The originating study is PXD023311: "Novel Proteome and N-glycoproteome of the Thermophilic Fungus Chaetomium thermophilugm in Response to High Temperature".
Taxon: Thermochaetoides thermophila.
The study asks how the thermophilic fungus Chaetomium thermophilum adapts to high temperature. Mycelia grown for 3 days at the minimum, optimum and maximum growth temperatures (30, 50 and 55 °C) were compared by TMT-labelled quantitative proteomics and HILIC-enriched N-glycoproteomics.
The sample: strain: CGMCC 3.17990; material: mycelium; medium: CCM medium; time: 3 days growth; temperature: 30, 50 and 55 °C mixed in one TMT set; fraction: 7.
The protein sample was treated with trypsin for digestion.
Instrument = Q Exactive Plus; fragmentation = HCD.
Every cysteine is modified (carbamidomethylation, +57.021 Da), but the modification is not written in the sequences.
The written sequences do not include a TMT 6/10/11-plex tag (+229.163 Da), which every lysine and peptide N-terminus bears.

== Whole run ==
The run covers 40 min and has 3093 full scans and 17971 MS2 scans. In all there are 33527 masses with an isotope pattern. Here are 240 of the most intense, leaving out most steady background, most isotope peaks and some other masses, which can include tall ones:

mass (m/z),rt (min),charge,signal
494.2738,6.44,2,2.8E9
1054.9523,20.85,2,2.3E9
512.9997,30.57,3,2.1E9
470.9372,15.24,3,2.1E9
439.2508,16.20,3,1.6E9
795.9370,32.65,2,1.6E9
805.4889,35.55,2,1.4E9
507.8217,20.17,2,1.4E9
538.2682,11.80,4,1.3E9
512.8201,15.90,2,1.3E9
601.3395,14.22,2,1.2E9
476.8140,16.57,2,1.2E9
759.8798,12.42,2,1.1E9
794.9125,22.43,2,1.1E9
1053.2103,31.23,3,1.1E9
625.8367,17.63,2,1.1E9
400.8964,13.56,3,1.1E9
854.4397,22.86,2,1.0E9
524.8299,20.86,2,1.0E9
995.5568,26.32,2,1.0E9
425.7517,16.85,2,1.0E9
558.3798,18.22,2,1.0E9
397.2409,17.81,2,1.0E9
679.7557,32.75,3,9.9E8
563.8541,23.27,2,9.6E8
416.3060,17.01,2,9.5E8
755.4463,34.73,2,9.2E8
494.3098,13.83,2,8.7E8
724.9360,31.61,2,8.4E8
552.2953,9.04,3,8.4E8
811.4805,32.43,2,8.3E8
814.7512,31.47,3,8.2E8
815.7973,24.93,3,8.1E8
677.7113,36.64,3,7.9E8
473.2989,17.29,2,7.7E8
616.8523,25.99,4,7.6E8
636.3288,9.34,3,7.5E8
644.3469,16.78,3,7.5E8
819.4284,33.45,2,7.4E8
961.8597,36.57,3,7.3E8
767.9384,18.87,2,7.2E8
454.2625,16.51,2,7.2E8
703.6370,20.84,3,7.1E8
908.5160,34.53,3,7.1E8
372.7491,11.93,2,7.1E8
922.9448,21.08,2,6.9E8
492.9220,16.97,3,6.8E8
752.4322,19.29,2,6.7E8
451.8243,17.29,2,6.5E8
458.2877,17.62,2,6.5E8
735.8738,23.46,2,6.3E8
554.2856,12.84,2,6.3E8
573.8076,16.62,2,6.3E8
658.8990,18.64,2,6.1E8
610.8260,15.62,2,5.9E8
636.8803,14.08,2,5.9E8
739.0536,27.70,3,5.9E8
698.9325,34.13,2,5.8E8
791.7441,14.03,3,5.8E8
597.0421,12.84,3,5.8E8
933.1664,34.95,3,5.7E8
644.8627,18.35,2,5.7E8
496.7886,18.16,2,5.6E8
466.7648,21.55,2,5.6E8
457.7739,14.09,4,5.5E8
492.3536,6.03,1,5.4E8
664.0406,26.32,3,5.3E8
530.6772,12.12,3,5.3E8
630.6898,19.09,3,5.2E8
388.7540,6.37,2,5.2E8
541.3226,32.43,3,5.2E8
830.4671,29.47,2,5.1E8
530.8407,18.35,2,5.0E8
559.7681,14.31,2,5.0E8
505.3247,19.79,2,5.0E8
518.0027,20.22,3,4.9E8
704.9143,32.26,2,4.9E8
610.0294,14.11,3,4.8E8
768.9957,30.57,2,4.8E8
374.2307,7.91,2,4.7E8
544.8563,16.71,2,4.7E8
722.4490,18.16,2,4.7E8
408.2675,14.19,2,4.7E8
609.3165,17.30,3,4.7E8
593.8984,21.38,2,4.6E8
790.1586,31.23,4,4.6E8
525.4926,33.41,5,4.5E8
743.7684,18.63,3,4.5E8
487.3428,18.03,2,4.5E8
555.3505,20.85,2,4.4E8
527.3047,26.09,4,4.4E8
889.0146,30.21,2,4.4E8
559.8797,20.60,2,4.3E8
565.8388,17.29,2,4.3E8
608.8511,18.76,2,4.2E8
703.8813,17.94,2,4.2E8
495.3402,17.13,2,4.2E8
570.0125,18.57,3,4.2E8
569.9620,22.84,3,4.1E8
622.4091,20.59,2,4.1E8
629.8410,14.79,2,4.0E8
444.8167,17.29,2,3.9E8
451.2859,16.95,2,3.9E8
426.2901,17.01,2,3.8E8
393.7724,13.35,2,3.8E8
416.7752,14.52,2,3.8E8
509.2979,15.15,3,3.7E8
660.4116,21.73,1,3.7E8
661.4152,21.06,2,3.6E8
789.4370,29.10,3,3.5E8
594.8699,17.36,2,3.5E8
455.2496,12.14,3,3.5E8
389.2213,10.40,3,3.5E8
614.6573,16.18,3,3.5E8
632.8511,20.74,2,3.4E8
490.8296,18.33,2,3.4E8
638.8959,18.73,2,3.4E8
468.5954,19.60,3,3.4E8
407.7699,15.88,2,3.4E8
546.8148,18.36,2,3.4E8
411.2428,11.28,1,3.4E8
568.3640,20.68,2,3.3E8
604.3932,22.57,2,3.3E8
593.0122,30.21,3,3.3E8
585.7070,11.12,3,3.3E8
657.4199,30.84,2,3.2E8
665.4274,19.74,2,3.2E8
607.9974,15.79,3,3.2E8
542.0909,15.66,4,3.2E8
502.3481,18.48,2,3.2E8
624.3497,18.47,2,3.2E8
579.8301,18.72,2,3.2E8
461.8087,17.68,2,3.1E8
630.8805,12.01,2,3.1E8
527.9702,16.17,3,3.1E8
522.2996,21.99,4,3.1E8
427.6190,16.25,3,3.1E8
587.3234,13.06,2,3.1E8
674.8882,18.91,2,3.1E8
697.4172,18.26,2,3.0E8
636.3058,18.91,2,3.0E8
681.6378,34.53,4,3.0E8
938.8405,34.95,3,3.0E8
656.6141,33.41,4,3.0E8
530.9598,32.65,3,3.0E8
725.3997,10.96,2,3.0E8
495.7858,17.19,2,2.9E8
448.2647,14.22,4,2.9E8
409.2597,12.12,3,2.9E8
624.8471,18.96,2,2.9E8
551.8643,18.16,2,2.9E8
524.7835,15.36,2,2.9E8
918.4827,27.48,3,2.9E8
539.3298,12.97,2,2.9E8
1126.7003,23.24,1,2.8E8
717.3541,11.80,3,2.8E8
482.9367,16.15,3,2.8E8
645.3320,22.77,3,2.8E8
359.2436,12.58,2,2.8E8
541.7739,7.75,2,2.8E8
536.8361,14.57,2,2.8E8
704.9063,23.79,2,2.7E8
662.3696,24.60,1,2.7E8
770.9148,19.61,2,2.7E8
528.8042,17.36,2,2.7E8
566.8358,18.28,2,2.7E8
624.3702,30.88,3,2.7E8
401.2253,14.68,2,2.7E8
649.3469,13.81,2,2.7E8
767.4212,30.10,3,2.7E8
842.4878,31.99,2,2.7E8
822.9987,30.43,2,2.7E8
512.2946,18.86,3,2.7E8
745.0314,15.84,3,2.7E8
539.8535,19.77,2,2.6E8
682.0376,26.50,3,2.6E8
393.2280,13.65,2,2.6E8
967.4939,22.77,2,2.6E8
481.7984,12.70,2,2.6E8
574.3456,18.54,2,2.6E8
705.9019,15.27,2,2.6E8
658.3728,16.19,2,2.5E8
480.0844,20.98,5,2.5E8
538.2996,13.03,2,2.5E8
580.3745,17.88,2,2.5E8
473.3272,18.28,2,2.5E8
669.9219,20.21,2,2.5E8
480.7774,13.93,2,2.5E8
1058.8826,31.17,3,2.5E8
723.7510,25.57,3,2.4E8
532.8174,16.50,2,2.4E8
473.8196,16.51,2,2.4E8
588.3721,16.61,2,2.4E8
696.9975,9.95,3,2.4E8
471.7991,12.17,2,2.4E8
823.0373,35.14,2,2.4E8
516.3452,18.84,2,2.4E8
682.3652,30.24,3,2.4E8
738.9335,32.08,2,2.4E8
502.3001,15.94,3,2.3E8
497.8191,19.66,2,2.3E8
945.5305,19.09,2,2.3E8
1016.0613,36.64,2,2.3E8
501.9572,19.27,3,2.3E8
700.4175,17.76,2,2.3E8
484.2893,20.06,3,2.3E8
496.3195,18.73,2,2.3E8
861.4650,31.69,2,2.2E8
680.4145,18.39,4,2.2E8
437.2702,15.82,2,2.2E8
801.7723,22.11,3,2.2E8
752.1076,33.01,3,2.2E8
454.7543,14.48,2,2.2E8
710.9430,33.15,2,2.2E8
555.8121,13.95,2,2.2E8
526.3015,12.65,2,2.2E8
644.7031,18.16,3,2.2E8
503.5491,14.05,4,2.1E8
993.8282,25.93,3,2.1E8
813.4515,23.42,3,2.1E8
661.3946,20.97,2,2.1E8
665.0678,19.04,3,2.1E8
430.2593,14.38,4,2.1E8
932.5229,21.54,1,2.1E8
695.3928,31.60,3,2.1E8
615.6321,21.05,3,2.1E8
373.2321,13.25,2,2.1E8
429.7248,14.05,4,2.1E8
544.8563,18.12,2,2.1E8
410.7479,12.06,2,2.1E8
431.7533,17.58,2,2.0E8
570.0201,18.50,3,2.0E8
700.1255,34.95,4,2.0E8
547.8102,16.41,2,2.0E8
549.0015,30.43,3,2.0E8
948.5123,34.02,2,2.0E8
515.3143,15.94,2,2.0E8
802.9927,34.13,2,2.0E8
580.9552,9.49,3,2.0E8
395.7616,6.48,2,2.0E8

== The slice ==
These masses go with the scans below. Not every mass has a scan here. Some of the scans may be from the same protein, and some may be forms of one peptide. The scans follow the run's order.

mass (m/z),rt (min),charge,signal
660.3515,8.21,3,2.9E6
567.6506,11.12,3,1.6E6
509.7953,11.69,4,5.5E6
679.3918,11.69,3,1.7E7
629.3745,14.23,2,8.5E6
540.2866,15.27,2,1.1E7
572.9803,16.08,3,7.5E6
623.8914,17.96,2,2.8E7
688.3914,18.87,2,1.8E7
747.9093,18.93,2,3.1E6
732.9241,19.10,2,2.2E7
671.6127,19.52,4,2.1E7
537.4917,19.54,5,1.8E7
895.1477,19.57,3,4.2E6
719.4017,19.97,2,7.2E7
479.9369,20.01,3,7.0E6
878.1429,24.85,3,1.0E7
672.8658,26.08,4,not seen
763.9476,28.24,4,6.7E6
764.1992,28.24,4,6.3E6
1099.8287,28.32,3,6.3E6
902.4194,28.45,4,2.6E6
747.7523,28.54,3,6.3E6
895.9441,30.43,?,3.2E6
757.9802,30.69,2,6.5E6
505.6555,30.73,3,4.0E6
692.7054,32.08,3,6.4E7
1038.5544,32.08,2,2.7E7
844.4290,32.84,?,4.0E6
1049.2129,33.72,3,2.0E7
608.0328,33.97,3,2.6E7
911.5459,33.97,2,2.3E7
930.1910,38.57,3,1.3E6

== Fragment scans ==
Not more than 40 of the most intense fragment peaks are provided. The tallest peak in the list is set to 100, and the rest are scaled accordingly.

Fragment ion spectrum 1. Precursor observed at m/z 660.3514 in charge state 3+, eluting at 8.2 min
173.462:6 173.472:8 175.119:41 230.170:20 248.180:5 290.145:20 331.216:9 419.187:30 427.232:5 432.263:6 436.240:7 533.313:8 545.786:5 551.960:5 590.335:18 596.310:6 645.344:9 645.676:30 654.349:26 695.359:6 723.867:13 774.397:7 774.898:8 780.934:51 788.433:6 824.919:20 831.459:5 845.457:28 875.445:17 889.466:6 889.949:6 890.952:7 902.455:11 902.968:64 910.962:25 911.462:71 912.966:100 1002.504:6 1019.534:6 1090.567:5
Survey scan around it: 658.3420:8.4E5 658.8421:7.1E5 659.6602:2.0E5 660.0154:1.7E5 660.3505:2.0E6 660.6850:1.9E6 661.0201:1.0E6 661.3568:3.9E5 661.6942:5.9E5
Likeliest peptide: TTTGPTTAGAKDEDR (confidence 99%)
From: Bromo domain-containing protein (CTHT_0015200, G0S1X6, Chaetomium thermophilum)
Annotation:
175.119 → y1
230.170 → cleaved tag
290.145 → y2
331.216 → b1
419.187 → y3
432.263 → b2
533.313 → b3
545.786 → y8++
590.335 → b4
596.310 → y9++
654.349 → precursor-H2O+++
695.359 → y11++
723.867 → y12++
774.397 → y13++
774.898 → y13++ 13C
780.934 → b12++
788.433 → b6
824.919 → y14++
845.457 → b13++
902.968 → b14++
1002.504 → y7-NH3
1019.534 → y7
1090.567 → y8

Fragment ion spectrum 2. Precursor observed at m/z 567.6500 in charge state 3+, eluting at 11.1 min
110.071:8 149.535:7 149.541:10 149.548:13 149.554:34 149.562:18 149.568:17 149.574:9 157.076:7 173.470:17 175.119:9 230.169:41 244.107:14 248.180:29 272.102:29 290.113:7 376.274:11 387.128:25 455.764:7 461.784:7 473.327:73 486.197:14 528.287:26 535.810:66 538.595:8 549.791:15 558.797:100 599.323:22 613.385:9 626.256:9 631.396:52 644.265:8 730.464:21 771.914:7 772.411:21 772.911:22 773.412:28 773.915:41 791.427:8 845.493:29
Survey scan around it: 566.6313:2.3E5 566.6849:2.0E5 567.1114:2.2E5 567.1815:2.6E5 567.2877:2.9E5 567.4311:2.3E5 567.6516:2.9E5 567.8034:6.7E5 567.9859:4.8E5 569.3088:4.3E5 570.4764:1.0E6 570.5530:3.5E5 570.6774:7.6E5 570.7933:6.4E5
Likeliest peptide: YKCPTCGK (confidence 90%)
From: General transcription and DNA repair factor IIH (CTHT_0002690, G0RZE6, Chaetomium thermophilum)
Annotation:
230.169 → cleaved tag
376.274 → y1
455.764 → b3++
773.412 → y5-H2O
791.427 → y5

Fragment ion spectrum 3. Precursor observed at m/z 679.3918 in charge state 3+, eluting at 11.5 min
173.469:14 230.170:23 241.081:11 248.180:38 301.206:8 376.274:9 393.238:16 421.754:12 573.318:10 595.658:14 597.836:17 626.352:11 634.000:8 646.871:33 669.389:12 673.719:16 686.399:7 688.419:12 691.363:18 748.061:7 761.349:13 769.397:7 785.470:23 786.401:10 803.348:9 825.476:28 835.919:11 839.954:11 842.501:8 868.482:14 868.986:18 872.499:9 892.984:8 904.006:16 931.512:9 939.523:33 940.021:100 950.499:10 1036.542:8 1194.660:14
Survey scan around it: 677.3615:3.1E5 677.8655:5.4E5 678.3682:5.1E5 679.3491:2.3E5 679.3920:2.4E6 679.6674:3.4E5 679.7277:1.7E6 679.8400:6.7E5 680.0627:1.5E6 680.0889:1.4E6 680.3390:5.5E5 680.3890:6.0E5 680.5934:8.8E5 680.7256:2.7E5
Likeliest peptide: ASNAIRPPQSPPSQK (confidence 99%)
From: phosphoserine phosphatase (CTHT_0012220, G0S137, Chaetomium thermophilum)
Annotation:
230.170 → cleaved tag
301.206 → b1
376.274 → y1
393.238 → y5++
421.754 → b6++
573.318 → b4
597.836 → y9++
626.352 → b10++
673.719 → precursor-NH3+++
686.399 → b5
688.419 → y4
785.470 → y5
825.476 → b6-NH3
842.501 → b6
868.482 → y14++
868.986 → y14++ 13C
872.499 → y6
1194.660 → y9

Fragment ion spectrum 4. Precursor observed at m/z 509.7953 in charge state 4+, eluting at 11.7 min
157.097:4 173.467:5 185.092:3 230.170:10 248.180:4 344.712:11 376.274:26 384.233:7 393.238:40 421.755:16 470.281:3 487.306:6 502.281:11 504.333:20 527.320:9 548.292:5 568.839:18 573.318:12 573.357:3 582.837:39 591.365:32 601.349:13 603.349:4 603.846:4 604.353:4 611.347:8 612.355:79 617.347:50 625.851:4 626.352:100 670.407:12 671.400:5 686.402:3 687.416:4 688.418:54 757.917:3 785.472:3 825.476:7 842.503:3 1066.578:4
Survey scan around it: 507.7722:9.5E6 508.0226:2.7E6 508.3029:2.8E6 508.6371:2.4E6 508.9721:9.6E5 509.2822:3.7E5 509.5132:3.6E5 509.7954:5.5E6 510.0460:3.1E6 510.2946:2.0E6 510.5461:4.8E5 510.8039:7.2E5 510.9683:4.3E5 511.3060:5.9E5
Same neutral mass as scan 3, in a different charge state and at about the same time. The peaks in common include scan 3's b5, b6, b6++, b10++, y1, y4, y5 and y5++.
Likeliest peptide: ASNAIRPPQSPPSQK (confidence 99%)
From: phosphoserine phosphatase (CTHT_0012220, G0S137, Chaetomium thermophilum)
Annotation:
157.097 → internal SP-CO
185.092 → internal SP
230.170 → cleaved tag
344.712 → y4++
376.274 → y1
384.233 → y5-H2O++
393.238 → y5++
421.755 → b6++
470.281 → b7++
487.306 → y2-NH3
502.281 → b3
504.333 → y2
573.318 → b4
573.357 → y3-H2O
582.837 → b9++
591.365 → y3
617.347 → b10-H2O++
626.352 → b10++
670.407 → y4-H2O
686.402 → b5
688.418 → y4
757.917 → b13-H2O++
785.472 → y5
825.476 → b6-NH3
842.503 → b6

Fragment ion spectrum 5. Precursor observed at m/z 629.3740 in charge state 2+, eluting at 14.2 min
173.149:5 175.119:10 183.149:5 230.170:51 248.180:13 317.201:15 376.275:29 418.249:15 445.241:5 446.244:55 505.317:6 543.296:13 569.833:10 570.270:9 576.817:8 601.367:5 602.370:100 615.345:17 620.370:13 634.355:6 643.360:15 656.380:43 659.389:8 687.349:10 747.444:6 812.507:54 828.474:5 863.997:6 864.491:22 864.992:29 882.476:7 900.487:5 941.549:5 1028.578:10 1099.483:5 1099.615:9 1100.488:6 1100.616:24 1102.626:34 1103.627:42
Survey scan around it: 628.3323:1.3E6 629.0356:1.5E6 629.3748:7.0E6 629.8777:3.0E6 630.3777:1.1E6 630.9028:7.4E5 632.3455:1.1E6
Likeliest peptide: SEPIPEK (confidence 99%)
From: Protein disulfide-isomerase (CTHT_0067360, G0SGS2, Chaetomium thermophilum)
Annotation:
230.170 → cleaved tag
317.201 → b1
376.275 → y1
418.249 → a2
446.244 → b2
505.317 → y2
543.296 → b3
602.370 → y3
620.370 → precursor-H2O++
656.380 → b4
812.507 → y5
882.476 → b6
941.549 → y6

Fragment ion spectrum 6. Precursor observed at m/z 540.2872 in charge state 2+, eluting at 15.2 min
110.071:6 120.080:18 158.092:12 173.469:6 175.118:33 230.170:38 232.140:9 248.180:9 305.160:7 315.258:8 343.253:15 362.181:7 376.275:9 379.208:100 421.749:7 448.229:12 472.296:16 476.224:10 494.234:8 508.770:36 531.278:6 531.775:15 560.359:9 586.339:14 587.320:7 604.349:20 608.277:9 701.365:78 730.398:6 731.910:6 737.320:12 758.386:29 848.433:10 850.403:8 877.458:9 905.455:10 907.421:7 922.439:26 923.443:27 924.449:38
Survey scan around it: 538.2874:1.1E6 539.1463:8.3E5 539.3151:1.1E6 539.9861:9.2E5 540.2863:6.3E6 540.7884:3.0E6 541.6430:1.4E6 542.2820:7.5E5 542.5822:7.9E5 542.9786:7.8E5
Likeliest peptide: LEGGGFDR (confidence 90%)
From: Phosphatidate cytidylyltransferase, mitochondrial (CTHT_0036640, G0S7K5, Chaetomium thermophilum)
Annotation:
120.080 → immonium F
158.092 → y1-NH3
175.118 → y1
230.170 → cleaved tag
315.258 → a1
343.253 → b1
472.296 → b2
476.224 → y4-H2O
494.234 → y4
531.278 → precursor-H2O++
531.775 → precursor-NH3++
586.339 → b4
608.277 → y6
737.320 → y7
877.458 → a7
905.455 → b7

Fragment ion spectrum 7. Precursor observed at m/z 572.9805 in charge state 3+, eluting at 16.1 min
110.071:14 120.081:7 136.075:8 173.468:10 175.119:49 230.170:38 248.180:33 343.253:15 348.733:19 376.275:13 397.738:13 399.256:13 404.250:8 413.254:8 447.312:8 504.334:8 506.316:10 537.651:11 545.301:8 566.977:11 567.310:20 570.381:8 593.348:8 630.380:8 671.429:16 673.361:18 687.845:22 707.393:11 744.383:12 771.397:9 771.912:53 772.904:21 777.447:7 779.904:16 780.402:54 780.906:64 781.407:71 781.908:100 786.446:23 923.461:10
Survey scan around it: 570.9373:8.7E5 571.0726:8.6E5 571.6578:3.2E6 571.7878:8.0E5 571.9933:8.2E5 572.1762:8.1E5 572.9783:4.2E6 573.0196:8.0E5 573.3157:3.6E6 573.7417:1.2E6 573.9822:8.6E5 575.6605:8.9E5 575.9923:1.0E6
Likeliest peptide: LYSNSEFKDR (confidence 99%)
From: Protein disulfide-isomerase (CTHT_0067360, G0SGS2, Chaetomium thermophilum)
Annotation:
120.081 → immonium F
136.075 → immonium Y
175.119 → y1
230.170 → cleaved tag
343.253 → b1
397.738 → y4++
506.316 → b2
566.977 → precursor-H2O+++
567.310 → precursor-NH3+++
593.348 → b3
630.380 → y3-NH3
687.845 → y9++
707.393 → b4
771.912 → b9++
777.447 → y4-NH3
923.461 → b6

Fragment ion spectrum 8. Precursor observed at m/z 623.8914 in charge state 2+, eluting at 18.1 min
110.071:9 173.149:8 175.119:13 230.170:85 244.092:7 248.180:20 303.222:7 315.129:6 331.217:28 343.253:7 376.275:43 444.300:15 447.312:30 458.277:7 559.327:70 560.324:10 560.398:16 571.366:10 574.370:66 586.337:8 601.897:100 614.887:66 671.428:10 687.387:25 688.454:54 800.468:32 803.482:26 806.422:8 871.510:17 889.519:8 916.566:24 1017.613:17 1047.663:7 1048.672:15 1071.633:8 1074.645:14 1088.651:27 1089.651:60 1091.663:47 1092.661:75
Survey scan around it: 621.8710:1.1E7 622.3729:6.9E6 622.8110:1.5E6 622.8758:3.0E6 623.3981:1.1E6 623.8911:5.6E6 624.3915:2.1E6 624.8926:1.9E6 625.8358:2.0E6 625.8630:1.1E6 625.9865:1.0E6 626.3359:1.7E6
Likeliest peptide: TIDQLAK (confidence 99%)
From: glutaminase (CTHT_0037180, G0S7W0, Chaetomium thermophilum)
Annotation:
230.170 → cleaved tag
244.092 → internal DQ
303.222 → a1
331.217 → b1
376.275 → y1
444.300 → b2
447.312 → y2
559.327 → b3
560.398 → y3
614.887 → precursor-H2O++
671.428 → y4-NH3
687.387 → b4
688.454 → y4
800.468 → b5
803.482 → y5
871.510 → b6
916.566 → y6

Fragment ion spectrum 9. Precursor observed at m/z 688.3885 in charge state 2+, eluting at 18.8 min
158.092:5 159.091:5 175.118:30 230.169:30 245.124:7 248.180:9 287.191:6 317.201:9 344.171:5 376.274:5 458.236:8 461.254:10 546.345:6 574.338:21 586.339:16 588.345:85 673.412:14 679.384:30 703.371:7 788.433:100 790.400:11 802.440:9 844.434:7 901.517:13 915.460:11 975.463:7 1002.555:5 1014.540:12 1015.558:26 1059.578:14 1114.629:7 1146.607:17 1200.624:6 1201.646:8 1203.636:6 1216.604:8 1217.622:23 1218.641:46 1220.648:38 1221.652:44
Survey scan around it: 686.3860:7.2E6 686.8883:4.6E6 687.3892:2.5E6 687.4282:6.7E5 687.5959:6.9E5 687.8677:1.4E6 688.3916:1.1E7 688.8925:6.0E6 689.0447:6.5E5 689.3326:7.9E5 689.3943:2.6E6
Likeliest peptide: SGSIVDINVSR (confidence 99%)
From: Chitin biosynthesis protein (CTHT_0012620, G0S177, Chaetomium thermophilum)
Annotation:
158.092 → y1-NH3
175.118 → y1
230.169 → cleaved tag
245.124 → y2-NH3
317.201 → b1
458.236 → y4-NH3
461.254 → b3
546.345 → a4
574.338 → b4
588.345 → y5
673.412 → b5
679.384 → precursor-H2O++
703.371 → y6
788.433 → b6
802.440 → y7
901.517 → b7
1002.555 → y9
1015.558 → b8
1059.578 → y10
1114.629 → b9
Probably mixed in: GIADSGNAVWR, 2+, precursor 687.87. Ions: b4 586.339, b7 844.434, y9 975.463, b9 1014.540, b10 1200.624

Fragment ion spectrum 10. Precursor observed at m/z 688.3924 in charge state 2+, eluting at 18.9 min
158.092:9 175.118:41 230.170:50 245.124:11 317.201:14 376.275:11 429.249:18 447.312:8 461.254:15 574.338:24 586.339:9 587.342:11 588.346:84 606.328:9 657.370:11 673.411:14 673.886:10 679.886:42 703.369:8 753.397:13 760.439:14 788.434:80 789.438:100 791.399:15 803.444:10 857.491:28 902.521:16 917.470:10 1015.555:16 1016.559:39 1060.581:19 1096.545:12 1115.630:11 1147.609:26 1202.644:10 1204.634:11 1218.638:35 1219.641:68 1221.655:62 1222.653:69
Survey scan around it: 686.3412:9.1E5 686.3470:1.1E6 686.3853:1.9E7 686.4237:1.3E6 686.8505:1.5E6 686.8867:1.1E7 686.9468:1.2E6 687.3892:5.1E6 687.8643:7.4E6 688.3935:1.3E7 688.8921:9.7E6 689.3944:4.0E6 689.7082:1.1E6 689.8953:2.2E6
The same precursor as scan 9 and at about the same time. Shared peaks include that scan's b3, b4, b5, b6, b8, y1, y5 and y6.
Likeliest peptide: SGSIVDINVSR (confidence 99%)
From: Chitin biosynthesis protein (CTHT_0012620, G0S177, Chaetomium thermophilum)
Annotation:
158.092 → y1-NH3
175.118 → y1
230.170 → cleaved tag
245.124 → y2-NH3
317.201 → b1
461.254 → b3
574.338 → b4
588.346 → y5
673.411 → b5
703.369 → y6
760.439 → a6
788.434 → b6
1015.555 → b8

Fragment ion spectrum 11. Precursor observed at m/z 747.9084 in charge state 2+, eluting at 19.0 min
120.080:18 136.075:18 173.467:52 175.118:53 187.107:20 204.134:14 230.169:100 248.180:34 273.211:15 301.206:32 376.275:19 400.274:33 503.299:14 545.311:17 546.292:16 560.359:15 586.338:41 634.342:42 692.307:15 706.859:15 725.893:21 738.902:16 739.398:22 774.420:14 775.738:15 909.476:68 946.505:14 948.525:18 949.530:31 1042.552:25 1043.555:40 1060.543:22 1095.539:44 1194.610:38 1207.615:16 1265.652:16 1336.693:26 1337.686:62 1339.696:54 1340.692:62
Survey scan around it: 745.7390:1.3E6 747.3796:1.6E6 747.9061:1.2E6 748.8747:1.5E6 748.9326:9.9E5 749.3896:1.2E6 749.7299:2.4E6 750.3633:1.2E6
Likeliest peptide: AVAN[+0.9840]STTANFIR (confidence 99%)
From: 26S proteasome regulatory subunit 6B homolog (CTHT_0016320, G0S283, Chaetomium thermophilum)
Annotation:
120.080 → immonium F
175.118 → y1
230.169 → cleaved tag
273.211 → a1
301.206 → b1
400.274 → b2
586.338 → b4
738.902 → precursor-H2O++
739.398 → precursor-NH3++
774.420 → b6
909.476 → y8
946.505 → b8
1060.543 → b9
1095.539 → y10
1194.610 → y11
1207.615 → b10

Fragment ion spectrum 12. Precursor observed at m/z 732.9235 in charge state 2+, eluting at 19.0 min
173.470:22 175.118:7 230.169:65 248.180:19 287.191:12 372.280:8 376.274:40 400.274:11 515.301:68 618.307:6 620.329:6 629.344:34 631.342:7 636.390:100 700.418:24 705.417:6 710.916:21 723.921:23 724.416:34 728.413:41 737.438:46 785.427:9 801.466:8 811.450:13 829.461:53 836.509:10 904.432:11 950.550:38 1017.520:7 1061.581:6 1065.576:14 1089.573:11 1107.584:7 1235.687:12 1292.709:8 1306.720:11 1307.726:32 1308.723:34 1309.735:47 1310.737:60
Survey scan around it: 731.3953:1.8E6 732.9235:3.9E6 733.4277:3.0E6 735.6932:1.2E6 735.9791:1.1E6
Likeliest peptide: GLDNVTPYK (confidence 99%)
From: Protein disulfide-isomerase (CTHT_0067360, G0SGS2, Chaetomium thermophilum)
Annotation:
230.169 → cleaved tag
287.191 → b1
372.280 → a2
376.274 → y1
400.274 → b2
515.301 → b3
629.344 → b4
636.390 → y3
700.418 → a5
723.921 → precursor-H2O++
724.416 → precursor-NH3++
728.413 → b5
737.438 → y4
801.466 → a6
811.450 → b6-H2O
829.461 → b6
836.509 → y5
950.550 → y6
1061.581 → a8
1065.576 → y7
1089.573 → b8

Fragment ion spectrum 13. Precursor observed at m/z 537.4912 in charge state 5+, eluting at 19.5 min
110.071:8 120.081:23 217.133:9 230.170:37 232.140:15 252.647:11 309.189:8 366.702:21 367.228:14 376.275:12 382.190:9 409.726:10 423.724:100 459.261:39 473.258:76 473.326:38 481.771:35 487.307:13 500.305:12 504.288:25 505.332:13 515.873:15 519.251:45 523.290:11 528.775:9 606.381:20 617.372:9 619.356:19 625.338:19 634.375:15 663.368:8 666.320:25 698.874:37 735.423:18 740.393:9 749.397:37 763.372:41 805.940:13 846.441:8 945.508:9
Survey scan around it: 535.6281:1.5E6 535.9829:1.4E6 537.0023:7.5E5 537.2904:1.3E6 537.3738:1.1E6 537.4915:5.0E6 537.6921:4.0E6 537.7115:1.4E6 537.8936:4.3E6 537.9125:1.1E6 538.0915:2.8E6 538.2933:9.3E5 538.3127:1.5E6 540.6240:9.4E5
Likeliest peptide: HHIDNVQITFKEPFGTEGR (confidence 99%)
From: Glucose-6-phosphate 1-dehydrogenase (CTHT_0057650, G0SCL4, Chaetomium thermophilum)
Annotation:
110.071 → immonium H
120.081 → immonium F
230.170 → cleaved tag
232.140 → y2
252.647 → b2++
309.189 → b3++
366.702 → b4++
367.228 → b1
382.190 → y7++
423.724 → b5++
473.258 → b6++
487.307 → internal KE
504.288 → b2
505.332 → internal FK
519.251 → y5
528.775 → b7-NH3++
606.381 → internal TFK
617.372 → b3
625.338 → y9++
634.375 → internal FKE
666.320 → y6
698.874 → y10++
735.423 → internal TFKE
740.393 → y11-H2O++
749.397 → y11++
763.372 → y7
805.940 → y12++
846.441 → b5
945.508 → b6

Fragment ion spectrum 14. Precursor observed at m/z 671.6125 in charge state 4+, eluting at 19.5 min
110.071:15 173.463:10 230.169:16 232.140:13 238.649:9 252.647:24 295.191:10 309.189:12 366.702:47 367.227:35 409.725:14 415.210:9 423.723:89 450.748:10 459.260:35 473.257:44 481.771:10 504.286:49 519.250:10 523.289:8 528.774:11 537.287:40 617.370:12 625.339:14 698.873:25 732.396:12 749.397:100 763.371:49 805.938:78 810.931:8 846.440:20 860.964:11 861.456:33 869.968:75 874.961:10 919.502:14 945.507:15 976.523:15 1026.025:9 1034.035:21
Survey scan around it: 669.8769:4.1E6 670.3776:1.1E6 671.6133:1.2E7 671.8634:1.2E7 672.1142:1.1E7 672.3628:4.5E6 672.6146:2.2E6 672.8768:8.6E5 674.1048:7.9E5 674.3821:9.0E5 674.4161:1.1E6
Same neutral mass as scan 13, at another charge and at about the same time. Shared peaks include scan 13's b6++, y2, y5, y7, y9++, y10++, y11++ and y12++.
Likeliest peptide: HHIDNVQITFKEPFGTEGR (confidence 99%)
From: Glucose-6-phosphate 1-dehydrogenase (CTHT_0057650, G0SCL4, Chaetomium thermophilum)
Annotation:
110.071 → immonium H
230.169 → cleaved tag
232.140 → y2
252.647 → b2++
309.189 → b3++
366.702 → b4++
367.227 → b1
415.210 → b5-NH3++
423.723 → b5++
473.257 → b6++
504.286 → b2
519.250 → y5
528.774 → b7-NH3++
537.287 → b7++
617.370 → b3
625.339 → y9++
698.873 → y10++
732.396 → b4
749.397 → y11++
763.371 → y7
805.938 → y12++
846.440 → b5
860.964 → y13-H2O++
861.456 → y13-NH3++
869.968 → y13++
919.502 → y14++
945.507 → b6
976.523 → y15++
1034.035 → y16++

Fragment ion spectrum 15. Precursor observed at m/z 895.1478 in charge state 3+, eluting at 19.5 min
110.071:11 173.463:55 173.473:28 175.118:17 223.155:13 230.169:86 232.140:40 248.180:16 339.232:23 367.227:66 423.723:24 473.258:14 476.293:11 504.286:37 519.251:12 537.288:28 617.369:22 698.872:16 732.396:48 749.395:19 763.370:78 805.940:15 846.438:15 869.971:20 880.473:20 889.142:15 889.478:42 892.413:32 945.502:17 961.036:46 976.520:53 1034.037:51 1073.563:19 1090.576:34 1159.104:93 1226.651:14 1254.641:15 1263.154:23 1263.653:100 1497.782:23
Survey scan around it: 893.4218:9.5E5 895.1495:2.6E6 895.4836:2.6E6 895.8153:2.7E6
Same neutral mass as scan 14, at another charge and at about the same time. The peaks in common include scan 14's y5, y7, y10++, y11++, y12++, y13++, y15++ and y16++.
Likeliest peptide: HHIDNVQITFKEPFGTEGR (confidence 99%)
From: Glucose-6-phosphate 1-dehydrogenase (CTHT_0057650, G0SCL4, Chaetomium thermophilum)
Annotation:
110.071 → immonium H
175.118 → y1
230.169 → cleaved tag
232.140 → y2
339.232 → a1
367.227 → b1
423.723 → b5++
473.258 → b6++
476.293 → a2
504.286 → b2
519.251 → y5
537.288 → b7++
617.369 → b3
698.872 → y10++
732.396 → b4
749.395 → y11++
763.370 → y7
805.940 → y12++
846.438 → b5
869.971 → y13++
889.142 → precursor-H2O+++
889.478 → precursor-NH3+++
892.413 → y8
945.502 → b6
961.036 → b12++
976.520 → y15++
1034.037 → y16++
1073.563 → b7
1090.576 → y17++
1159.104 → y18++
1226.651 → b17++
1497.782 → y11

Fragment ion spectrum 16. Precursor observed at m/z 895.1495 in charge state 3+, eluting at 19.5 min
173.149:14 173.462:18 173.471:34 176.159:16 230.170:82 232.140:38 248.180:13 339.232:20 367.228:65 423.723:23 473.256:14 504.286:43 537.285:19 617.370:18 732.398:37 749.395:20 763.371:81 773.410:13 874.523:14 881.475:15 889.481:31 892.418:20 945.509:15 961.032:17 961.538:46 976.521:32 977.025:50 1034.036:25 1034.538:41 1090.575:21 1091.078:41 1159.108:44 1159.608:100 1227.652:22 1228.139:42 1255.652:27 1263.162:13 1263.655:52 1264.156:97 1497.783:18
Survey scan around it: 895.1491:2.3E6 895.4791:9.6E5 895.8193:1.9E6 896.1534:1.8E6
Same precursor as scan 15 and at about the same time. Recurring here: scan 15's y7, y8, y11, y11++, y15++, y16++, y17++ and y18++.
Likeliest peptide: HHIDNVQITFKEPFGTEGR (confidence 99%)
From: Glucose-6-phosphate 1-dehydrogenase (CTHT_0057650, G0SCL4, Chaetomium thermophilum)
Annotation:
230.170 → cleaved tag
232.140 → y2
339.232 → a1
367.228 → b1
423.723 → b5++
473.256 → b6++
504.286 → b2
537.285 → b7++
617.370 → b3
732.398 → b4
749.395 → y11++
763.371 → y7
892.418 → y8
945.509 → b6
961.032 → b12++
976.521 → y15++
977.025 → y15++ 13C
1034.036 → y16++
1034.538 → y16++ 13C
1090.575 → y17++
1091.078 → y17++ 13C
1159.108 → y18++
1159.608 → y18++ 13C
1497.783 → y11

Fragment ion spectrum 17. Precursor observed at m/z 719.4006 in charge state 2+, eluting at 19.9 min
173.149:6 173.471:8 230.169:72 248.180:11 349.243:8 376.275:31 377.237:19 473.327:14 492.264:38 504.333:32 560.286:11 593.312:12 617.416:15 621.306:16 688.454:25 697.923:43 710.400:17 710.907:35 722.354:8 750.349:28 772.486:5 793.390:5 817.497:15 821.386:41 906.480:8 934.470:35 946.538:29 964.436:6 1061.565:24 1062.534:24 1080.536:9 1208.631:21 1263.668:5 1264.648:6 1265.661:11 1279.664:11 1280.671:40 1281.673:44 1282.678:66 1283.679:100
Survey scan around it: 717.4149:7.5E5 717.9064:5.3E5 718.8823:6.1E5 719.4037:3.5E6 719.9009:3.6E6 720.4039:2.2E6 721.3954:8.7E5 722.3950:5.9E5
Likeliest peptide: FDEEAIQK (confidence 99%)
From: Protein disulfide-isomerase (CTHT_0067360, G0SGS2, Chaetomium thermophilum)
Annotation:
230.169 → cleaved tag
349.243 → a1
376.275 → y1
377.237 → b1
492.264 → b2
504.333 → y2
593.312 → a3
617.416 → y3
621.306 → b3
688.454 → y4
710.400 → precursor-H2O++
722.354 → a4
750.349 → b4
793.390 → a5
817.497 → y5
821.386 → b5
906.480 → a6
934.470 → b6
946.538 → y6
1061.565 → y7
1062.534 → b7

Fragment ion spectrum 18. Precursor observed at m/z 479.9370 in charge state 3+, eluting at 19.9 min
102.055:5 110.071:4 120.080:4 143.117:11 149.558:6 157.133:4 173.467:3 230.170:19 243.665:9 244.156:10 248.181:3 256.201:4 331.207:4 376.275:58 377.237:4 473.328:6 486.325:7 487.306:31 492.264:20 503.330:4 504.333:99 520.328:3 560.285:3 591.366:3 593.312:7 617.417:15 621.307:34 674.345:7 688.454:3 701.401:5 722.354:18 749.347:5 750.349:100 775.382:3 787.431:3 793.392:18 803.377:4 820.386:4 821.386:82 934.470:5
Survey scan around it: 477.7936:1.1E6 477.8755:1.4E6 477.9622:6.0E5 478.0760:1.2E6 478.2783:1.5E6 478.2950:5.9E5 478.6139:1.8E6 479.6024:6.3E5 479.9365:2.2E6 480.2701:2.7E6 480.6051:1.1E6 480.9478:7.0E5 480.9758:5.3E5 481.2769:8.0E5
Same neutral mass as scan 17, at another charge and at about the same time. Recurring here: scan 17's b3, b4, b5, b6, y1, y2, y3 and y4.
Likeliest peptide: FDEEAIQK (confidence 99%)
From: Protein disulfide-isomerase (CTHT_0067360, G0SGS2, Chaetomium thermophilum)
Annotation:
102.055 → immonium E
120.080 → immonium F
230.170 → cleaved tag
244.156 → y2-NH3++
376.275 → y1
377.237 → b1
486.325 → y2-H2O
487.306 → y2-NH3
492.264 → b2
504.333 → y2
593.312 → a3
617.417 → y3
621.307 → b3
688.454 → y4
722.354 → a4
750.349 → b4
793.392 → a5
803.377 → b5-H2O
821.386 → b5
934.470 → b6

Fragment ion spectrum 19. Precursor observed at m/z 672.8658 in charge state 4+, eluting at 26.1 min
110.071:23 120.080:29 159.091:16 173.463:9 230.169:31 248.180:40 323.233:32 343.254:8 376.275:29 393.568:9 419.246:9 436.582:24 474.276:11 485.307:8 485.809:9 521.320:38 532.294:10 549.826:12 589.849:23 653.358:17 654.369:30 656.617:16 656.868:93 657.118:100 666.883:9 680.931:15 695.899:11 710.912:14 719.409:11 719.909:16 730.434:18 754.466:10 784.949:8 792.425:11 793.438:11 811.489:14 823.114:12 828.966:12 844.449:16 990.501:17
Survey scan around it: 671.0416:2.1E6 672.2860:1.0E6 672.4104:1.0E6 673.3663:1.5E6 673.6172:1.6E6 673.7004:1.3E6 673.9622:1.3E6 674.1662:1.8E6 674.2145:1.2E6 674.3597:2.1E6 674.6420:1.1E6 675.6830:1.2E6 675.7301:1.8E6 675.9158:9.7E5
Likeliest peptide: unidentified

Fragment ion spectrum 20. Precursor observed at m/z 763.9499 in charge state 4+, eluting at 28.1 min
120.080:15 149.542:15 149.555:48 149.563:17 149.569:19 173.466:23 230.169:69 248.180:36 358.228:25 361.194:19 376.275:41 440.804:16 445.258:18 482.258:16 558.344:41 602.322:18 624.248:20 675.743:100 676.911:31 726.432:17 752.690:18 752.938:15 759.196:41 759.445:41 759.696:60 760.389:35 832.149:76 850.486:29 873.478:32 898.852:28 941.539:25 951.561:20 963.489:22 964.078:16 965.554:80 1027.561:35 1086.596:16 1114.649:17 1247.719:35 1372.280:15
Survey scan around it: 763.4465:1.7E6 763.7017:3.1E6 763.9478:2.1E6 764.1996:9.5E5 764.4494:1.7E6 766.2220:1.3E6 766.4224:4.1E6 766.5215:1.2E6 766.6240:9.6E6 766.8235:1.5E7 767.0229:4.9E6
Likeliest peptide: QSLPAVSDVTKDTLEEFKK with an M+1 precursor (confidence 90%)
From: Protein disulfide-isomerase (CTHT_0067360, G0SGS2, Chaetomium thermophilum)
Annotation:
120.080 → immonium F
230.169 → cleaved tag
358.228 → b1
376.275 → y1
440.804 → y3++
445.258 → b2
558.344 → b3
675.743 → y11+++
676.911 → y7++
726.432 → b5
759.196 → precursor-H2O++++
759.445 → precursor-NH3++++
759.696 → precursor-NH3++++ 13C
832.149 → y16+++
850.486 → b12++
898.852 → y18+++
1027.561 → b8
1086.596 → b16++
1247.719 → y16++

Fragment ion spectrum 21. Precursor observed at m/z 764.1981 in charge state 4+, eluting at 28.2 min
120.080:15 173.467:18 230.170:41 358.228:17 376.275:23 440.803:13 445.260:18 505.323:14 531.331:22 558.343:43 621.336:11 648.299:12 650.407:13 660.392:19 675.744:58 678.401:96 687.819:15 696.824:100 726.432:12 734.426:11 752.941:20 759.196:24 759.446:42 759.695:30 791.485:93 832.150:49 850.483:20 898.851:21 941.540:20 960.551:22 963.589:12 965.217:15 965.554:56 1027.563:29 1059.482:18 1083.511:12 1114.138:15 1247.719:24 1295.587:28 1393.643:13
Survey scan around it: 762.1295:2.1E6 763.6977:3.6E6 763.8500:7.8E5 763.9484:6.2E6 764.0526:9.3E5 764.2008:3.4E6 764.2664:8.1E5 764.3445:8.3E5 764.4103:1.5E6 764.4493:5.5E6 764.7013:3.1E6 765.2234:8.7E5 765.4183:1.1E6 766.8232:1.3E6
Likeliest peptide: QSLPAVSDVTKDTLEEFKK with an M+2 precursor (confidence 99%)
From: Protein disulfide-isomerase (CTHT_0067360, G0SGS2, Chaetomium thermophilum)
Annotation:
120.080 → immonium F
230.170 → cleaved tag
358.228 → b1
376.275 → y1
440.803 → y3++
445.260 → b2
505.323 → y4++
558.343 → b3
675.744 → y11+++
726.432 → b5
734.426 → y8++
759.196 → precursor-H2O++++
759.446 → precursor-NH3++++
759.695 → precursor-NH3++++ 13C
832.150 → y16+++
850.483 → b12++
898.851 → y18+++
1027.563 → b8
1114.138 → y13++
1247.719 → y16++

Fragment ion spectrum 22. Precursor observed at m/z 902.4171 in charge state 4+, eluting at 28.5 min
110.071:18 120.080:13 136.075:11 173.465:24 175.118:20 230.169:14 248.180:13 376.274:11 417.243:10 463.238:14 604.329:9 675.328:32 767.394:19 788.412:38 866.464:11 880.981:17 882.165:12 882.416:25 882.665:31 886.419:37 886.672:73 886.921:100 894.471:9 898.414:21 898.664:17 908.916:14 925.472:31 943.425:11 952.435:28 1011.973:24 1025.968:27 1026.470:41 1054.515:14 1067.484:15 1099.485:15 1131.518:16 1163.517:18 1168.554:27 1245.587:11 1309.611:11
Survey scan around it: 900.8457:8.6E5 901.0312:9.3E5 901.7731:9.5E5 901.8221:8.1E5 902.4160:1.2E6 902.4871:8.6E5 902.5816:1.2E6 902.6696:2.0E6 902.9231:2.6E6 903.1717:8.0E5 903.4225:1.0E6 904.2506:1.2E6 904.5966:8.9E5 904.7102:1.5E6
Likeliest peptide: LCTYVSGQYDRDESFM[+15.9949]QLNEHLEELER (confidence 99%)
From: Glucose-6-phosphate 1-dehydrogenase (CTHT_0057650, G0SCL4, Chaetomium thermophilum)
Annotation:
110.071 → immonium H
120.080 → immonium F
136.075 → immonium Y
175.118 → y1
230.169 → cleaved tag
417.243 → y3
463.238 → y7++
604.329 → b3
675.328 → y5
767.394 → b4
788.412 → y6
866.464 → b5
886.419 → precursor-CH4SO++++
886.672 → precursor-CH4SO++++ 13C
886.921 → y14-H2O++
908.916 → b13++
925.472 → y7
943.425 → b14-H2O++
952.435 → b14++
1025.968 → b15++
1026.470 → b15++ 13C
1054.515 → y8
1099.485 → b16++
1163.517 → b17++
1168.554 → y9

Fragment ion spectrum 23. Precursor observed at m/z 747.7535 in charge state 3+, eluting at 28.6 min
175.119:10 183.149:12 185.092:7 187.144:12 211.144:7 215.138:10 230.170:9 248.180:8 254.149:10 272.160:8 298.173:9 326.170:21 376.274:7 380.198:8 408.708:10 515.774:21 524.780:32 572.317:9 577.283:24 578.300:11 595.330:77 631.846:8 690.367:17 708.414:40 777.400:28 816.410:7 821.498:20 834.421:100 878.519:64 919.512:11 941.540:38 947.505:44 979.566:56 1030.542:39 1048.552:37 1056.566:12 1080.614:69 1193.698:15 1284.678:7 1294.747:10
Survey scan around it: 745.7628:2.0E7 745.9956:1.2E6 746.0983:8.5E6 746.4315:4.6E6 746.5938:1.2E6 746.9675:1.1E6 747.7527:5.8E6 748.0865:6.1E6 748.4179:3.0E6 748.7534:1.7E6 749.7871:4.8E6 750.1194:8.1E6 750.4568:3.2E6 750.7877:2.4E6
Likeliest peptide: MTDLSGITITTGILPSHVR (confidence 99%)
From: Chitin biosynthesis protein (CTHT_0012620, G0S177, Chaetomium thermophilum)
Annotation:
175.119 → y1
183.149 → internal LP-CO
185.092 → internal PS
187.144 → internal IT-CO
211.144 → internal LP
215.138 → internal IT
230.170 → cleaved tag
254.149 → internal GIT-H2O
272.160 → internal GIT
577.283 → b3
578.300 → y5-NH3
595.330 → y5
690.367 → b4
708.414 → y6
777.400 → b5
816.410 → b6-H2O
821.498 → y7
834.421 → b6
878.519 → y8
919.512 → a7
947.505 → b7
979.566 → y9
1030.542 → b8-H2O
1048.552 → b8
1080.614 → y10
1193.698 → y11
1294.747 → y12

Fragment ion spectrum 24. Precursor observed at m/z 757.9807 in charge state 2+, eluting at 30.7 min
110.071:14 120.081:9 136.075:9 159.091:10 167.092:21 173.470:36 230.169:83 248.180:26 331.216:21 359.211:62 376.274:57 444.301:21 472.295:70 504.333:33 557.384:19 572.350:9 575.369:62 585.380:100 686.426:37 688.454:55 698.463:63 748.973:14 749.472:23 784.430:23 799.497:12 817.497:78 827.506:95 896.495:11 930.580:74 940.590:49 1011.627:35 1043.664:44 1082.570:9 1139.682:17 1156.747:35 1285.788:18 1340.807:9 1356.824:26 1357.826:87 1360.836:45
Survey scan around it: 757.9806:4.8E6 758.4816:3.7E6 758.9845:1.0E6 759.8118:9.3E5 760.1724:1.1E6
Likeliest peptide: ELLIEIAQK (confidence 99%)
From: phosphoserine phosphatase (CTHT_0012220, G0S137, Chaetomium thermophilum)
Annotation:
230.169 → cleaved tag
331.216 → a1
359.211 → b1
376.274 → y1
444.301 → a2
472.295 → b2
504.333 → y2
557.384 → a3
575.369 → y3
585.380 → b3
688.454 → y4
698.463 → b4
748.973 → precursor-H2O++
749.472 → precursor-NH3++
817.497 → y5
827.506 → b5
930.580 → y6
940.590 → b6
1011.627 → b7
1043.664 → y7
1139.682 → b8
1156.747 → y8

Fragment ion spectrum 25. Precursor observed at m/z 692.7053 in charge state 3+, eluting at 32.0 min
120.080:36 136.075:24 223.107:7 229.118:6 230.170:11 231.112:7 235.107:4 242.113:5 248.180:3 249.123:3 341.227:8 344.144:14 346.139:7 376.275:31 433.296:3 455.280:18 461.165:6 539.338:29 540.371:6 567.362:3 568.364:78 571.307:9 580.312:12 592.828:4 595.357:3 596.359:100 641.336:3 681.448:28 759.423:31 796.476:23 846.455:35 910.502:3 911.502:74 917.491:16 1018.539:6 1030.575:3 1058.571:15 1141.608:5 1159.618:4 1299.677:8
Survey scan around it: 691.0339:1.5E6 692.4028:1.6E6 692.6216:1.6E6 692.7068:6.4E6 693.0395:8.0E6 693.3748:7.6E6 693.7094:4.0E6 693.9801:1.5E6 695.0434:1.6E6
Likeliest peptide: GPAILDDFTASYGYK (confidence 99%)
From: Glucose-6-phosphate 1-dehydrogenase (CTHT_0057650, G0SCL4, Chaetomium thermophilum)
Annotation:
120.080 → immonium F
136.075 → immonium Y
229.118 → internal LD
230.170 → cleaved tag
231.112 → internal FT-H2O
249.123 → internal FT
344.144 → internal LDD
376.275 → y1
455.280 → b3
539.338 → y2
540.371 → a4
568.364 → b4
596.359 → y3
681.448 → b5
759.423 → y4
796.476 → b6
846.455 → y5
911.502 → b7
917.491 → y6
1018.539 → y7
1030.575 → a8
1058.571 → b8
1141.608 → b9-H2O
1159.618 → b9
1299.677 → b11-H2O

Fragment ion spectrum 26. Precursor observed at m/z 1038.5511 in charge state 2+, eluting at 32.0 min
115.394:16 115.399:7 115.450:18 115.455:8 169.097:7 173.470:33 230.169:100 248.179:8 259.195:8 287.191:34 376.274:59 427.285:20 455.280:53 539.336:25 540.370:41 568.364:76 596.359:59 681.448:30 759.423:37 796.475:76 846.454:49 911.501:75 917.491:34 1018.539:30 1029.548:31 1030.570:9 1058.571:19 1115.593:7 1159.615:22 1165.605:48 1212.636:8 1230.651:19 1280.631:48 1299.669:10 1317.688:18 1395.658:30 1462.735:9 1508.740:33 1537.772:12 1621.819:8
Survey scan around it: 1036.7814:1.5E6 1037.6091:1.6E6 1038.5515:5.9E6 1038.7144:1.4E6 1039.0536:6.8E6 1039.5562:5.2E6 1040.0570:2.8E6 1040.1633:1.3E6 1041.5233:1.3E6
The same neutral mass as scan 25, at another charge and at about the same time. Recurring here: scan 25's b9, y1, y2, y3, y4, y5, y6 and y7.
Likeliest peptide: GPAILDDFTASYGYK (confidence 99%)
From: Glucose-6-phosphate 1-dehydrogenase (CTHT_0057650, G0SCL4, Chaetomium thermophilum)
Annotation:
169.097 → internal PA
230.169 → cleaved tag
259.195 → a1
287.191 → b1
376.274 → y1
427.285 → a3
455.280 → b3
539.336 → y2
540.370 → a4
568.364 → b4
596.359 → y3
681.448 → b5
759.423 → y4
796.475 → b6
846.454 → y5
911.501 → b7
917.491 → y6
1018.539 → y7
1029.548 → precursor-H2O++
1030.570 → a8
1058.571 → b8
1159.615 → b9
1165.605 → y8
1212.636 → b10-H2O
1230.651 → b10
1280.631 → y9
1299.669 → b11-H2O
1317.688 → b11
1395.658 → y10
1462.735 → b12-H2O
1508.740 → y11
1537.772 → b13
1621.819 → y12

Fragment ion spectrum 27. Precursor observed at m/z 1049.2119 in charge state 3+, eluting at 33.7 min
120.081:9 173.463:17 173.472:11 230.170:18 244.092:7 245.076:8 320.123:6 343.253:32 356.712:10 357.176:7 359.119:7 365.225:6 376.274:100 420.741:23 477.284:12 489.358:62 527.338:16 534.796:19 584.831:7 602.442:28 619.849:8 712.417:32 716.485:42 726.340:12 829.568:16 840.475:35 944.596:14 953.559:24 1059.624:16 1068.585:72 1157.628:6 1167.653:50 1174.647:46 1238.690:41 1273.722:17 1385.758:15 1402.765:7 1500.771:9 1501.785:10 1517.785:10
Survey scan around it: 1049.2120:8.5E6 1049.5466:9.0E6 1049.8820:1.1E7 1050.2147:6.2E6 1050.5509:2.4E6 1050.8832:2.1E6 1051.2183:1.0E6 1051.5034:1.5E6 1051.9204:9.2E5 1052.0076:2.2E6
Likeliest peptide: LPSGQQLDVAFDGADEVDDDLNLIK (confidence 99%)
From: Ribose-5-phosphate isomerase (CTHT_0031680, G0S4N8, Chaetomium thermophilum)
Annotation:
120.081 → immonium F
230.170 → cleaved tag
244.092 → internal DGA
245.076 → internal DE
320.123 → internal FDG
343.253 → b1
357.176 → internal QLD
359.119 → internal DGAD
376.274 → y1
489.358 → y2
527.338 → b3
602.442 → y3
712.417 → b5
716.485 → y4
829.568 → y5
840.475 → b6
944.596 → y6
953.559 → b7
1059.624 → y7
1068.585 → b8
1157.628 → y8-NH3
1167.653 → b9
1174.647 → y8
1238.690 → b10
1273.722 → y9
1385.758 → b11
1402.765 → y10
1500.771 → b12
1501.785 → b12 13C
1517.785 → y11

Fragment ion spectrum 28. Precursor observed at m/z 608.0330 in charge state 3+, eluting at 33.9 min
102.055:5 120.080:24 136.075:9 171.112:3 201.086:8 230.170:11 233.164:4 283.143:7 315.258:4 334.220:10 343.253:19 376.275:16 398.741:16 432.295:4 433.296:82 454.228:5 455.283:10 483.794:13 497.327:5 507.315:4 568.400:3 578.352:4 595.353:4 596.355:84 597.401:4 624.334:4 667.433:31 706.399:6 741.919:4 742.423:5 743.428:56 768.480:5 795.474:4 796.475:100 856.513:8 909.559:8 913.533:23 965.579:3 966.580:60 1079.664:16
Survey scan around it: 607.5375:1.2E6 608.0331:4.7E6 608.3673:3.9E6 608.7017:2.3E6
Likeliest peptide: IPGVAEIGLFYGK (confidence 99%)
From: Ribose-5-phosphate isomerase (CTHT_0031680, G0S4N8, Chaetomium thermophilum)
Annotation:
102.055 → immonium E
120.080 → immonium F
136.075 → immonium Y
171.112 → internal VA
201.086 → internal AE
230.170 → cleaved tag
315.258 → a1
343.253 → b1
376.275 → y1
433.296 → y2
454.228 → internal PGVAE
497.327 → b3
578.352 → y3-H2O
596.355 → y3
667.433 → b5
743.428 → y4
768.480 → a6
796.475 → b6
856.513 → y5
909.559 → b7
913.533 → y6
966.580 → b8
1079.664 → b9

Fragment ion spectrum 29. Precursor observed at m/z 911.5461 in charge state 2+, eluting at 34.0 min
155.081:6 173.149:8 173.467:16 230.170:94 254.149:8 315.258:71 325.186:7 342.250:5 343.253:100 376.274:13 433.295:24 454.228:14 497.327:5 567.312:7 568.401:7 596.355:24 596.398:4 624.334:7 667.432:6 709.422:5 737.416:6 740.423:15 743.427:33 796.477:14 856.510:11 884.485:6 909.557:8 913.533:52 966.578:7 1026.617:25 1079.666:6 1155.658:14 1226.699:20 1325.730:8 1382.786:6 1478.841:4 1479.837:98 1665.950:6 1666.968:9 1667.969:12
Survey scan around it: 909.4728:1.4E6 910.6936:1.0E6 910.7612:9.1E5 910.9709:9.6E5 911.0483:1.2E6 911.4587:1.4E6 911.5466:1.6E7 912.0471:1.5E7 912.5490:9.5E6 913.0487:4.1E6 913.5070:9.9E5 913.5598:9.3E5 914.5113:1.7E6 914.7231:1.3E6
The same neutral mass as scan 28, in a different charge state and at about the same time. Shared peaks include that scan's b8, b9, y1, y2, y3, y4, y5 and y6.
Likeliest peptide: IPGVAEIGLFYGK (confidence 99%)
From: Ribose-5-phosphate isomerase (CTHT_0031680, G0S4N8, Chaetomium thermophilum)
Annotation:
155.081 → internal PG
230.170 → cleaved tag
254.149 → internal PGV
315.258 → a1
325.186 → internal PGVA
343.253 → b1
376.274 → y1
433.295 → y2
454.228 → internal PGVAE
497.327 → b3
567.312 → internal PGVAEI
568.401 → a4
596.355 → y3
596.398 → b4
667.432 → b5
740.423 → y12++
743.427 → y4
796.477 → b6
856.510 → y5
909.557 → b7
913.533 → y6
966.578 → b8
1026.617 → y7
1079.666 → b9
1155.658 → y8
1226.699 → y9
1382.786 → y11
1479.837 → y12

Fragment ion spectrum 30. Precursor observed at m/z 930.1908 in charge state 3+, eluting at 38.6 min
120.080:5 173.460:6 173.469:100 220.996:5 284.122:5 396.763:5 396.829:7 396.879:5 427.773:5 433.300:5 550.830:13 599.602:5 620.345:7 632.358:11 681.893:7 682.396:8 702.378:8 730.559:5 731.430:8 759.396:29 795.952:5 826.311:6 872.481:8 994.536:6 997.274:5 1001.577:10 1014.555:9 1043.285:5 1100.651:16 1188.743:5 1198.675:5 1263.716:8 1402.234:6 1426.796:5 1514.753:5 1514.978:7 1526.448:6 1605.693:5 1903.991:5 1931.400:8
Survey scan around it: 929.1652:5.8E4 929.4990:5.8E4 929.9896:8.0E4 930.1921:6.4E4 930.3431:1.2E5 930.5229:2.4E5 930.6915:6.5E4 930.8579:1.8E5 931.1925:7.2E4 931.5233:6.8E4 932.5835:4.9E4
Likeliest peptide: IGIGSGSTVVYVVEAIAALGPEITSR (confidence 90%)
From: Ribose-5-phosphate isomerase (CTHT_0031680, G0S4N8, Chaetomium thermophilum)
Annotation:
284.122 → internal GPE
702.378 → y6
759.396 → y7
872.481 → y8
1001.577 → b9
1014.555 → y10
1100.651 → b10
1198.675 → y12
1263.716 → b11
1426.796 → y14

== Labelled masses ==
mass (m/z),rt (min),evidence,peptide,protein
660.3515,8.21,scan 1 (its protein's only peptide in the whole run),TTTGPTTAGAKDEDR,Bromo domain-containing protein (G0S1X6) (rests on one peptide)
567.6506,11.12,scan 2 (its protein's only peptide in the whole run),YKCPTCGK,General transcription and DNA repair factor IIH (G0RZE6) (rests on one peptide)
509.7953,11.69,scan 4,ASNAIRPPQSPPSQK,phosphoserine phosphatase (G0S137)
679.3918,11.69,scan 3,ASNAIRPPQSPPSQK,phosphoserine phosphatase (G0S137)
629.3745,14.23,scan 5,SEPIPEK,Protein disulfide-isomerase (G0SGS2)
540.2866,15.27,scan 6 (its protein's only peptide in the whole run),LEGGGFDR,"Phosphatidate cytidylyltransferase, mitochondrial (G0S7K5) (rests on one peptide)"
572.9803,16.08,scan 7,LYSNSEFKDR,Protein disulfide-isomerase (G0SGS2)
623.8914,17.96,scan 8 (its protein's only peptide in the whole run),TIDQLAK,glutaminase (G0S7W0) (rests on one peptide)
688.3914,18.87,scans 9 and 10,SGSIVDINVSR,Chitin biosynthesis protein (G0S177)
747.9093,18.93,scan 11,AVAN[+0.9840]STTANFIR,26S proteasome regulatory subunit 6B homolog (G0S283)
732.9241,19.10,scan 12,GLDNVTPYK,Protein disulfide-isomerase (G0SGS2)
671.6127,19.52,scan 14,HHIDNVQITFKEPFGTEGR,Glucose-6-phosphate 1-dehydrogenase (G0SCL4)
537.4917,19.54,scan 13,HHIDNVQITFKEPFGTEGR,Glucose-6-phosphate 1-dehydrogenase (G0SCL4)
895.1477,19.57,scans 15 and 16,HHIDNVQITFKEPFGTEGR,Glucose-6-phosphate 1-dehydrogenase (G0SCL4)
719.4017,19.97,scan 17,FDEEAIQK,Protein disulfide-isomerase (G0SGS2)
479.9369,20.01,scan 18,FDEEAIQK,Protein disulfide-isomerase (G0SGS2)
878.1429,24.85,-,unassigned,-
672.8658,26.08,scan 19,unassigned,-
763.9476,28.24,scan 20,QSLPAVSDVTKDTLEEFKK with an M+1 precursor,Protein disulfide-isomerase (G0SGS2)
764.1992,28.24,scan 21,QSLPAVSDVTKDTLEEFKK with an M+2 precursor,Protein disulfide-isomerase (G0SGS2)
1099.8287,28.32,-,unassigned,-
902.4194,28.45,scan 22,LCTYVSGQYDRDESFM[+15.9949]QLNEHLEELER,Glucose-6-phosphate 1-dehydrogenase (G0SCL4)
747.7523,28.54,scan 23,MTDLSGITITTGILPSHVR,Chitin biosynthesis protein (G0S177)
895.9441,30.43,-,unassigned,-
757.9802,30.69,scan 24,ELLIEIAQK,phosphoserine phosphatase (G0S137)
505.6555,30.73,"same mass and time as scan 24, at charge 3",ELLIEIAQK,phosphoserine phosphatase (G0S137)
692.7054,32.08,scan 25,GPAILDDFTASYGYK,Glucose-6-phosphate 1-dehydrogenase (G0SCL4)
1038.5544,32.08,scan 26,GPAILDDFTASYGYK,Glucose-6-phosphate 1-dehydrogenase (G0SCL4)
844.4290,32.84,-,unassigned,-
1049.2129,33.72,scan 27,LPSGQQLDVAFDGADEVDDDLNLIK,Ribose-5-phosphate isomerase (G0S4N8)
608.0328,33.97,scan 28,IPGVAEIGLFYGK,Ribose-5-phosphate isomerase (G0S4N8)
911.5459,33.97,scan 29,IPGVAEIGLFYGK,Ribose-5-phosphate isomerase (G0S4N8)
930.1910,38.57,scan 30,IGIGSGSTVVYVVEAIAALGPEITSR,Ribose-5-phosphate isomerase (G0S4N8)

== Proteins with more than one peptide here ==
- Scans 3, 4 and 24: 2 peptides of phosphoserine phosphatase (CTHT_0012220, G0S137, Chaetomium thermophilum). These scans cover residues 114-128 and 412-420 of its 488 residues.
- Scans 5, 7, 12, 17, 18, 20 and 21: 5 peptides of Protein disulfide-isomerase (CTHT_0067360, G0SGS2, Chaetomium thermophilum). These scans cover residues 102-110, 125-143, 213-220, 346-352 and 401-410 of its 519 residues.
- Scans 9, 10 and 23: 2 peptides of Chitin biosynthesis protein (CTHT_0012620, G0S177, Chaetomium thermophilum). These scans cover residues 39-49 and 166-184 of its 399 residues.
- Scans 13, 14, 15, 16, 22, 25 and 26: 3 peptides of Glucose-6-phosphate 1-dehydrogenase (CTHT_0057650, G0SCL4, Chaetomium thermophilum). These scans cover residues 90-116, 215-233 and 472-486 of its 576 residues.
- Scans 27, 28, 29 and 30: 3 peptides of Ribose-5-phosphate isomerase (CTHT_0031680, G0S4N8, Chaetomium thermophilum). These scans cover residues 42-67, 94-118 and 239-251 of its 283 residues.